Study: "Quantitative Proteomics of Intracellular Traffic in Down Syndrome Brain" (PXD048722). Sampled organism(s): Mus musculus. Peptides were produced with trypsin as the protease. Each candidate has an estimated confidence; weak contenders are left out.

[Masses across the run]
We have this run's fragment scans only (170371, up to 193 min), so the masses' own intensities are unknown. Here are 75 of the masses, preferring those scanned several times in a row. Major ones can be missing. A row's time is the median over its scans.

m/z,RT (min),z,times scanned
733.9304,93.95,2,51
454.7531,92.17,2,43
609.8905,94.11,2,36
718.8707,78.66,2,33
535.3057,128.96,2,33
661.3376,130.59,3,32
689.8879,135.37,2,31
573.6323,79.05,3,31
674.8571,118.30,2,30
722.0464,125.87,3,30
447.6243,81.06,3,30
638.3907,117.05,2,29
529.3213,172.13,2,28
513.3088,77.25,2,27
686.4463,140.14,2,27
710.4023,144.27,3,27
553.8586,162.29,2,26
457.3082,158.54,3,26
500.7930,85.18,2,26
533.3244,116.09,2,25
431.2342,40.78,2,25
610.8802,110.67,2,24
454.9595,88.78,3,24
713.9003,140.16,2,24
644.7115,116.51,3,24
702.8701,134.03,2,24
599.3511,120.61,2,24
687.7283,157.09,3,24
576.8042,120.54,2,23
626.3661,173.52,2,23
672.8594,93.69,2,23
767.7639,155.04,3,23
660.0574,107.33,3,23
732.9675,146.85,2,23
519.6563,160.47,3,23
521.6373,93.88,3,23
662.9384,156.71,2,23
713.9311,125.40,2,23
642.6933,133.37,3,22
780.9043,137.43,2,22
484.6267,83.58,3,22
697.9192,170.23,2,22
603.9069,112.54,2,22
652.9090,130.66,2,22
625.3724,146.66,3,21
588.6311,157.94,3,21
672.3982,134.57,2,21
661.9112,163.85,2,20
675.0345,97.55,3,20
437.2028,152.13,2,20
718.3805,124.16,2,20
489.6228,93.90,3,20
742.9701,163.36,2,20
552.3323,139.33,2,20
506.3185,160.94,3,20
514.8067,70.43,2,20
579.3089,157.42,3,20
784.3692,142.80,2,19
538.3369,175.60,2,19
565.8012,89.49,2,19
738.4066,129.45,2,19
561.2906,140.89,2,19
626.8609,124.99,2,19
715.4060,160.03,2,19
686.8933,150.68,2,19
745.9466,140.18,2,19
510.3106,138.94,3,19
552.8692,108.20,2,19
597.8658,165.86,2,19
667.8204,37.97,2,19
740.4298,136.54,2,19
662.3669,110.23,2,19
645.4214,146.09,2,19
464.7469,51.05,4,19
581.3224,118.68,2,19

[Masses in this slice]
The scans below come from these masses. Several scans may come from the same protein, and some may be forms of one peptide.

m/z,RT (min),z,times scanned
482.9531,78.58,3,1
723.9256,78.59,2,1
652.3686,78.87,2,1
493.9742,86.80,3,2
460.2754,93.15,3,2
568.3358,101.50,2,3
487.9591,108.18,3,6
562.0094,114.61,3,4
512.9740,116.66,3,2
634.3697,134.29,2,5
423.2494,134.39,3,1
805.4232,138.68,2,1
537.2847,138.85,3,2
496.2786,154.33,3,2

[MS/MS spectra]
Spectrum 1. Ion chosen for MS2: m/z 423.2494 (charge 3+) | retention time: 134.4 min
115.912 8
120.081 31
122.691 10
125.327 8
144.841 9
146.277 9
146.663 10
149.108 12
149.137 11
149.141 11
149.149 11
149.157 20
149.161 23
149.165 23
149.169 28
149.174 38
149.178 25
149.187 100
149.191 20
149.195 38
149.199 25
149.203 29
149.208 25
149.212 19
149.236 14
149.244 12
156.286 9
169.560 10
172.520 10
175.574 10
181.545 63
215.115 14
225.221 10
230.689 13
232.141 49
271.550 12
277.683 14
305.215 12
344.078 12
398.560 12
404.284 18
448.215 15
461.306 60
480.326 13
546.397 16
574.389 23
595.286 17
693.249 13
Peptide: [TMTpro]-VGLVFTDGR (0.95)
From: Matrilin-4 (Matn4, O89029) (or a close relative)
Marked peaks: 461.306 -> b2, 232.141 -> y2, 120.081 -> F immonium, 574.389 -> b3, 404.284 -> b1, 595.286 -> y5, 546.397 -> a3, 448.215 -> y4, 215.115 -> y2-NH3, 305.215 -> whole tag

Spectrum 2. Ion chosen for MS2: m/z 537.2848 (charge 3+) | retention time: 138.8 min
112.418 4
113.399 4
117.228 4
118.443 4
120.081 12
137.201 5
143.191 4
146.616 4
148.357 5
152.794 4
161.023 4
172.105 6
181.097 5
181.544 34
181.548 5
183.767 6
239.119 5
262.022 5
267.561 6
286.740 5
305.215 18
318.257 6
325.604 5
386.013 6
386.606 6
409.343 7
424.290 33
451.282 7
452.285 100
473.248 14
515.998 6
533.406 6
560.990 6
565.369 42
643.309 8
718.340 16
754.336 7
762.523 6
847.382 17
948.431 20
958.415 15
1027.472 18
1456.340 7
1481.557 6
Peptide: [TMTpro]-FLPTELREDEG (0.99)
From: Talin 2 (Tln2, A0A1L1SQ51)
Marked peaks: 452.285 -> b1, 565.369 -> b2, 424.290 -> a1, 948.431 -> y8, 1027.472 -> y9-H2O, 305.215 -> whole tag, 847.382 -> y7, 718.340 -> y6, 120.081 -> F immonium

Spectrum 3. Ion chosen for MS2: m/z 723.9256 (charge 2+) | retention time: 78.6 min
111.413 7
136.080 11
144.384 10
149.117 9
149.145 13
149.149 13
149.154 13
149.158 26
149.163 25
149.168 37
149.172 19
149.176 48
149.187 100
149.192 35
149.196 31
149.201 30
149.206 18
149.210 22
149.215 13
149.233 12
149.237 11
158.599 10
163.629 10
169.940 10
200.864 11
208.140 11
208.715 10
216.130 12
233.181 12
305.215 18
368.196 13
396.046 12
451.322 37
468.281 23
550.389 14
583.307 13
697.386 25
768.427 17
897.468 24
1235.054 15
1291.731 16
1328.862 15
Peptide: [TMTpro]-YGTAAEVK[TMTpro] (0.99)
From: Matrilin-4 (Matn4, O89029)
Marked peaks: 451.322 -> y1, 697.386 -> b4, 897.468 -> b6, 468.281 -> b1, 305.215 -> whole tag, 768.427 -> b5, 550.389 -> y2

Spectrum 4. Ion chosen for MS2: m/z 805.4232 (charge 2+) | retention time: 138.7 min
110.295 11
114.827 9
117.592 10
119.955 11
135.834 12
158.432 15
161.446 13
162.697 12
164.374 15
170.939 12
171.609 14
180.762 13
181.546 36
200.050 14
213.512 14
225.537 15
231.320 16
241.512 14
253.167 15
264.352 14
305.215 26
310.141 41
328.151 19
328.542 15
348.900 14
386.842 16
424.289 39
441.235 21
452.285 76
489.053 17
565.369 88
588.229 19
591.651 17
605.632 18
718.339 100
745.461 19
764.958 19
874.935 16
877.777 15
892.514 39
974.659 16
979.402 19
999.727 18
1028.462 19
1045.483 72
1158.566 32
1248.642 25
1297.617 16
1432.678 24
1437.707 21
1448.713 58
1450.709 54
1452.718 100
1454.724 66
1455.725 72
The same neutral mass as scan 2, in a different charge state and at about the same time. Recurring here: scan 2's b1, b2 and y6.
Peptide: [TMTpro]-FLPTELREDEG (0.90)
From: Talin 2 (Tln2, A0A1L1SQ51)
Marked peaks: 718.339 -> y6, 565.369 -> b2, 452.285 -> b1, 1045.483 -> y9, 310.141 -> internal PTE-H2O, 892.514 -> b5, 424.289 -> a1, 1158.566 -> y10, 305.215 -> whole tag, 441.235 -> internal LPTE, 328.151 -> internal PTE, 1028.462 -> y9-NH3, 745.461 -> b4-H2O, 588.229 -> y5-NH3

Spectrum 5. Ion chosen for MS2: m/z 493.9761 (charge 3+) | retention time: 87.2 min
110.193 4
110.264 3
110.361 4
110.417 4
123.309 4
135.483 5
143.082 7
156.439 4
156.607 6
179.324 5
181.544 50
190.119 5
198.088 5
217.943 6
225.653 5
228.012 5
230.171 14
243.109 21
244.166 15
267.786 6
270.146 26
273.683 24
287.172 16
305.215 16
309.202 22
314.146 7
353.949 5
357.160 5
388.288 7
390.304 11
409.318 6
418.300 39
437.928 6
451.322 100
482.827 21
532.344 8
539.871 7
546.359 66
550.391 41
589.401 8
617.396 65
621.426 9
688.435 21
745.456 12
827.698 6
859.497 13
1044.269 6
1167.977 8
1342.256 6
Peptide: [TMTpro]-LQAAGNAVK[TMTpro] (0.99)
From: Talin 2 (Tln2, A0A1L1SQ51)
Marked peaks: 451.322 -> y1, 546.359 -> b2, 617.396 -> b3, 550.391 -> y2, 418.300 -> b1, 688.435 -> b4, 243.109 -> internal AGN, 305.215 -> whole tag, 859.497 -> b6, 745.456 -> b5, 390.304 -> a1, 621.426 -> y3, 589.401 -> a3, 143.082 -> internal AA, 314.146 -> internal AAGN

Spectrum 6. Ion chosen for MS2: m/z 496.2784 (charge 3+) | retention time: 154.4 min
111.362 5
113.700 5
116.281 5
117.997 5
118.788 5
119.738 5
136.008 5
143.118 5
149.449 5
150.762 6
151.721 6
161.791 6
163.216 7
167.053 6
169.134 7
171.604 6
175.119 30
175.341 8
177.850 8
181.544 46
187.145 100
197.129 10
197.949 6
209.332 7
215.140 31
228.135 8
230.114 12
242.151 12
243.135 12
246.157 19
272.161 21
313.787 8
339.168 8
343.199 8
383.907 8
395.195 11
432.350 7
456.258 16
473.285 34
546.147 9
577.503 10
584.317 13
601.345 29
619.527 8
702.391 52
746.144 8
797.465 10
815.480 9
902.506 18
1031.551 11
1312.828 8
Peptide: TLGALESLTQNLAR (0.99)
From: Matrilin-4 (Matn4, O89029)
Marked peaks: 187.145 -> a2, 702.391 -> y6, 473.285 -> y4, 215.140 -> b2, 175.119 -> y1, 601.345 -> y5, 272.161 -> b3, 246.157 -> y2, 902.506 -> y8, 456.258 -> y4-NH3, 584.317 -> y5-NH3, 230.114 -> internal TQ, 243.135 -> internal LE, 242.151 -> internal LGA, 1031.551 -> y9, 197.129 -> b2-H2O, 797.465 -> y7-H2O, 815.480 -> y7, 228.135 -> internal NL, 343.199 -> b4

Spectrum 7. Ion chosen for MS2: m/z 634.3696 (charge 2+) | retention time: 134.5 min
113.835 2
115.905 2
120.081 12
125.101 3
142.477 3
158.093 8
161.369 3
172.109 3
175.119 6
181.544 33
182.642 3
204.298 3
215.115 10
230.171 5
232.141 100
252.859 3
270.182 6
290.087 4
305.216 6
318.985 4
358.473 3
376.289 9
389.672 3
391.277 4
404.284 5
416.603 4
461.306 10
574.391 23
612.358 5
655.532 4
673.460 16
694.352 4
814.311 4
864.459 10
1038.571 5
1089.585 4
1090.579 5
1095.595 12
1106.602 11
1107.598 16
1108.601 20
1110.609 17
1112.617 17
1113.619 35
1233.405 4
Same neutral mass as scan 1, at another charge and at about the same time. Recurring here: scan 1's b1, b2, b3 and y2.
Peptide: [TMTpro]-VGLVFTDGR (0.95)
From: Matrilin-4 (Matn4, O89029) (or a close relative)
Marked peaks: 232.141 -> y2, 574.391 -> b3, 673.460 -> b4, 120.081 -> F immonium, 215.115 -> y2-NH3, 461.306 -> b2, 864.459 -> y8, 376.289 -> a1, 158.093 -> y1-NH3, 270.182 -> internal GLV, 175.119 -> y1, 305.216 -> whole tag, 404.284 -> b1, 694.352 -> y6

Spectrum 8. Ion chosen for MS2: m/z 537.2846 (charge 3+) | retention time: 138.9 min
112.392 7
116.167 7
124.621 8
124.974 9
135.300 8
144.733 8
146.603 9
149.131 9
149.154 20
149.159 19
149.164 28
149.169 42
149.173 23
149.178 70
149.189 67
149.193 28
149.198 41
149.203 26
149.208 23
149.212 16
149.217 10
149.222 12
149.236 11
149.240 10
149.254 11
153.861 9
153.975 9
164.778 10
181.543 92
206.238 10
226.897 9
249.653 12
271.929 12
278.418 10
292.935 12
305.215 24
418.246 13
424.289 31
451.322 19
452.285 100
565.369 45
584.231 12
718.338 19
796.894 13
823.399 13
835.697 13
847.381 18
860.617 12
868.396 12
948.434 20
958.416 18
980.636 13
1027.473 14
Same neutral mass as scan 4, in a different charge state and at about the same time. Shared peaks include that scan's b1, b2 and y6.
Peptide: [TMTpro]-FLPTELREDEG (0.99)
From: Talin 2 (Tln2, A0A1L1SQ51)
Marked peaks: 452.285 -> b1, 565.369 -> b2, 424.289 -> a1, 305.215 -> whole tag, 948.434 -> y8, 718.338 -> y6, 847.381 -> y7, 1027.473 -> y9-H2O

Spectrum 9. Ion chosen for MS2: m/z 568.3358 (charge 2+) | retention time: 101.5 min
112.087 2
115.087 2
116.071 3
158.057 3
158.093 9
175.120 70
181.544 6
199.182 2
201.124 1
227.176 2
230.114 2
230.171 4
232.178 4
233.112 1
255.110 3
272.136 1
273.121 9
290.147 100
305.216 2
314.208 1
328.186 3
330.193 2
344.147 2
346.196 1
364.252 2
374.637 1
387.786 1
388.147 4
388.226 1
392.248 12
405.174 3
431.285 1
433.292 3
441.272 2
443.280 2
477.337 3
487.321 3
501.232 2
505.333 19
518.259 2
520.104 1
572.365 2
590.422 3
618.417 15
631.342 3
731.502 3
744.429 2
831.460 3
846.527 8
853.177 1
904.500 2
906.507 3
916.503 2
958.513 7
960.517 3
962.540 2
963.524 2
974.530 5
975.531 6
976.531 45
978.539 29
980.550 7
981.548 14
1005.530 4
Peptide: [TMTpro]-SLILDDR (0.99)
From: E3 ubiquitin-protein ligase TRIM9 (Trim9, Q8C7M3)
Marked peaks: 290.147 -> y2, 175.120 -> y1, 505.333 -> b2, 618.417 -> b3, 392.248 -> b1, 158.093 -> y1-NH3, 273.121 -> y2-NH3, 846.527 -> b5, 388.147 -> y3-NH3, 487.321 -> b2-H2O, 405.174 -> y3, 477.337 -> a2, 631.342 -> y5, 731.502 -> b4, 590.422 -> a3, 112.087 -> R-NH3 immonium, 344.147 -> internal LDD, 305.216 -> whole tag, 744.429 -> y6, 518.259 -> y4, 199.182 -> internal LI-CO, 364.252 -> a1, 501.232 -> y4-NH3, 227.176 -> internal LI, 272.136 -> y2-H2O

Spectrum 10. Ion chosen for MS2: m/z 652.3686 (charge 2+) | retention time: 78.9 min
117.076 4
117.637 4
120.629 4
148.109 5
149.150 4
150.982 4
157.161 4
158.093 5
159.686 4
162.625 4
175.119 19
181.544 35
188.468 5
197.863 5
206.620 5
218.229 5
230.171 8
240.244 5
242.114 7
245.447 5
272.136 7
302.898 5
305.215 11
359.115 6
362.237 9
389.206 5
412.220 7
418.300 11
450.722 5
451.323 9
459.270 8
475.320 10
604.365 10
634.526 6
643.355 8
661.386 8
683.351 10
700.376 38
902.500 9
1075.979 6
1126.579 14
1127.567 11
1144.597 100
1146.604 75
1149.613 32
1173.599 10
Peptide: [TMTpro]-GLEGPSGLGGR (0.99)
From: Protein turtle homolog B (Igsf9b, E9PZ19)
Marked peaks: 700.376 -> y8, 175.119 -> y1, 305.215 -> whole tag, 683.351 -> y8-NH3, 475.320 -> b2, 604.365 -> b3, 902.500 -> b7, 362.237 -> b1, 459.270 -> y5, 661.386 -> b4, 643.355 -> y7, 272.136 -> y3-NH3, 242.114 -> internal GPS, 412.220 -> internal PSGLG, 158.093 -> y1-NH3

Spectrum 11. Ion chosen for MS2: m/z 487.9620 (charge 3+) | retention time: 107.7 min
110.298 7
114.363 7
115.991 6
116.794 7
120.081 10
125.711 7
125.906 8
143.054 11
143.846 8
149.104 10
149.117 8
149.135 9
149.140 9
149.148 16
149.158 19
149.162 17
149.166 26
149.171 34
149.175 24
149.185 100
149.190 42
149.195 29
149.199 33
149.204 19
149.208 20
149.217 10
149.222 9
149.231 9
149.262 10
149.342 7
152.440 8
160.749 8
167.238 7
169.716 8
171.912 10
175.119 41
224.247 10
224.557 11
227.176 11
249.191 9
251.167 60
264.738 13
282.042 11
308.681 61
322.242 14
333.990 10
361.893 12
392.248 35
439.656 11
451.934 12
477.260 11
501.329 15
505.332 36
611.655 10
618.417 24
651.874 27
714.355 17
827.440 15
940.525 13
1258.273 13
Against scan 9, the neutral mass is about 326.21 Da heavier. The peaks in common include that scan's b1, b2, b3 and y1.
Peptide: [TMTpro]-SLILDDRGLR (0.99)
From: E3 ubiquitin-protein ligase TRIM9 (Trim9, Q8C7M3)
Marked peaks: 308.681 -> y5++, 251.167 -> y4++, 175.119 -> y1, 505.332 -> b2, 392.248 -> b1, 618.417 -> b3, 714.355 -> y6-NH3, 827.440 -> y7-NH3, 501.329 -> y4, 940.525 -> y8-NH3

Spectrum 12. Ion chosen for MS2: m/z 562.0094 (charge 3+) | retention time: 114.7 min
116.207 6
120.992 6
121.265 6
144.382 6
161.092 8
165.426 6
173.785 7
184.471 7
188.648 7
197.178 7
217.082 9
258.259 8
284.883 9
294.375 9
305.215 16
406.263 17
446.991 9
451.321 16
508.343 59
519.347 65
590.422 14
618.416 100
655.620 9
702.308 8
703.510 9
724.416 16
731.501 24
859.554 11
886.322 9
Peptide: [TMTpro]-TLVLQTSEGK[TMTpro] (0.99)
From: a variant or close relative of E3 ubiquitin-protein ligase TRIM9 (Trim9, Q8C7M3)
Marked peaks: 618.416 -> b3, 519.347 -> b2, 508.343 -> y2, 731.501 -> b4, 406.263 -> b1, 451.321 -> y1, 724.416 -> y4, 305.215 -> whole tag, 590.422 -> a3, 859.554 -> b5, 703.510 -> a4, 217.082 -> internal SE

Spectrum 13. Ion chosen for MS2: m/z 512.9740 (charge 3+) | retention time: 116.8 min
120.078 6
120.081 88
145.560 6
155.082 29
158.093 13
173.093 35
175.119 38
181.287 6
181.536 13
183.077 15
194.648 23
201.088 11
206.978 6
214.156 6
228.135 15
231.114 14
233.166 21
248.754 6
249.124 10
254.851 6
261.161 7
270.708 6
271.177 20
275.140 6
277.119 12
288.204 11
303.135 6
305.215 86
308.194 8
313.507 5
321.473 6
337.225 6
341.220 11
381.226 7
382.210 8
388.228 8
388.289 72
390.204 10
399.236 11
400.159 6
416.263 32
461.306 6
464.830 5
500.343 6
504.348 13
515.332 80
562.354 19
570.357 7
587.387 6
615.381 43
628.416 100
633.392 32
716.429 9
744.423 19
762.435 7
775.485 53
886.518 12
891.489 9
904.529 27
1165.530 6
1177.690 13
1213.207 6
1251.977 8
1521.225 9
Peptide: EAK[TMTpro]EFLVQLR (0.99)
From: E3 ubiquitin-protein ligase TRIM9 (Trim9, Q8C7M3)
Marked peaks: 628.416 -> y5, 120.081 -> F immonium, 305.215 -> whole tag, 515.332 -> y4, 775.485 -> y6, 615.381 -> b3-H2O, 175.119 -> y1, 173.093 -> a2, 633.392 -> b3, 416.263 -> y3, 904.529 -> y7, 233.166 -> internal FL-CO, 271.177 -> y2-NH3, 562.354 -> internal K[TMTpro]E, 744.423 -> b4-H2O, 183.077 -> b2-H2O, 228.135 -> internal VQ, 504.348 -> internal AK[TMTpro], 158.093 -> y1-NH3, 886.518 -> y7-H2O, 277.119 -> internal EF, 341.220 -> internal LVQ, 201.088 -> b2, 288.204 -> y2, 399.236 -> y3-NH3, 249.124 -> internal EF-CO, 390.204 -> internal EFL, 891.489 -> b5-H2O, 308.194 -> b3-H2O++, 762.435 -> b4, 261.161 -> internal FL

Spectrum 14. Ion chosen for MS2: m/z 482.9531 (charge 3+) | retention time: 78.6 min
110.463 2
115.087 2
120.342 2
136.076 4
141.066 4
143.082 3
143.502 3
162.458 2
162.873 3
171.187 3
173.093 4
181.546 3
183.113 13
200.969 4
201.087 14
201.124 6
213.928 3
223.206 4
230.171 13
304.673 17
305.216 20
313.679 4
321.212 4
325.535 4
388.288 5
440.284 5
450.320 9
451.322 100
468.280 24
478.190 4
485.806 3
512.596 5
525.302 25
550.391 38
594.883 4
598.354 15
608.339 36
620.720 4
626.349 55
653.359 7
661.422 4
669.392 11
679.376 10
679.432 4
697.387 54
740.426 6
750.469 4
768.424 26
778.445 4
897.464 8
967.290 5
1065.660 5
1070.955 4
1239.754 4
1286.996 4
The same neutral mass as scan 3, in a different charge state and at about the same time. Recurring here: that scan's b1, b4, b5, b6, y1 and y2.
Peptide: [TMTpro]-YGTAAEVK[TMTpro] (0.99)
From: Matrilin-4 (Matn4, O89029)
Marked peaks: 451.322 -> y1, 626.349 -> b3, 697.387 -> b4, 550.391 -> y2, 608.339 -> b3-H2O, 768.424 -> b5, 525.302 -> b2, 468.280 -> b1, 305.216 -> whole tag, 598.354 -> a3, 201.087 -> internal AE, 669.392 -> a4, 679.376 -> b4-H2O, 897.464 -> b6, 740.426 -> a5, 440.284 -> a1, 750.469 -> y4, 661.422 -> y3-H2O, 173.093 -> internal TA, 679.432 -> y3, 136.076 -> Y immonium, 143.082 -> internal AA, 115.087 -> internal AA-CO

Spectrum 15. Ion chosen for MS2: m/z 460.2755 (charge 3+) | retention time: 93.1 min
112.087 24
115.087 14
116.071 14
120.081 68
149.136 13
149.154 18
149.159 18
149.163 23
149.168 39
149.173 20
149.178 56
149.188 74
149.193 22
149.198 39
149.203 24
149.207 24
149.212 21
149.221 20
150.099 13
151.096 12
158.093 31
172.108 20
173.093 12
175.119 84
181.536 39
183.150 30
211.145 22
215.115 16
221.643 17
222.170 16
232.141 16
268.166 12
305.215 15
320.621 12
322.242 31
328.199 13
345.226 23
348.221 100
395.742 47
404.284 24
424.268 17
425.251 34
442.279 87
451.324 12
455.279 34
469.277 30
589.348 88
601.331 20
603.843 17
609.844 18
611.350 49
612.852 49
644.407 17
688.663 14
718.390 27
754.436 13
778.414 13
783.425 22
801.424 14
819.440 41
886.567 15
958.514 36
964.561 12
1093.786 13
Peptide: [TMTpro]-VRTEFPLGR (0.99)
From: Matrilin-4 (Matn4, O89029)
Marked peaks: 589.348 -> y5, 442.279 -> y4, 175.119 -> y1, 120.081 -> F immonium, 395.742 -> b4++, 819.440 -> y7, 958.514 -> y8-NH3, 425.251 -> y4-NH3, 158.093 -> y1-NH3, 469.277 -> b5++, 718.390 -> y6, 404.284 -> b1, 112.087 -> R-NH3 immonium, 345.226 -> y3, 221.643 -> y4++, 424.268 -> y4-H2O, 644.407 -> b3-NH3, 215.115 -> y2-NH3, 232.141 -> y2, 305.215 -> whole tag, 801.424 -> y7-H2O, 328.199 -> y3-NH3, 268.166 -> internal PLG

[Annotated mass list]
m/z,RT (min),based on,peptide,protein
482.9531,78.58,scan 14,[TMTpro]-YGTAAEVK[TMTpro],Matn4
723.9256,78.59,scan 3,[TMTpro]-YGTAAEVK[TMTpro],Matn4
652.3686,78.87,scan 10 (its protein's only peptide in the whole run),[TMTpro]-GLEGPSGLGGR,Igsf9b (rests on one peptide)
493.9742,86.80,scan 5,[TMTpro]-LQAAGNAVK[TMTpro],Tln2
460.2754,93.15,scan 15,[TMTpro]-VRTEFPLGR,Matn4
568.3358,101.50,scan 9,[TMTpro]-SLILDDR,Trim9
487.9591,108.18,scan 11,[TMTpro]-SLILDDRGLR,Trim9
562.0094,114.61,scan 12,[TMTpro]-TLVLQTSEGK[TMTpro],a variant or close relative of Trim9
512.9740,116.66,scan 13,EAK[TMTpro]EFLVQLR,Trim9
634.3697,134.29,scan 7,[TMTpro]-VGLVFTDGR,Matn4 (or a close relative)
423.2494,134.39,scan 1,[TMTpro]-VGLVFTDGR,Matn4 (or a close relative)
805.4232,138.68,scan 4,[TMTpro]-FLPTELREDEG,Tln2
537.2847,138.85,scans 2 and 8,[TMTpro]-FLPTELREDEG,Tln2
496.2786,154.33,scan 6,TLGALESLTQNLAR,Matn4

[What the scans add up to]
- Scans 1, 3, 6, 7, 14 and 15: 4 peptides of Matrilin-4 (Matn4, O89029). These scans cover residues 436-452, 495-503 and 595-608 of its 624 residues. 1 of the peptides could also come from a close relative.
- Scans 2, 4, 5 and 8: 2 peptides of Talin 2 (Tln2, A0A1L1SQ51). These scans cover residues 2459-2467 and 2534-2544 of its 2544 residues.
- Scans 9, 11, 12 and 13: 4 peptides of E3 ubiquitin-protein ligase TRIM9 (Trim9, Q8C7M3) or of its close relatives.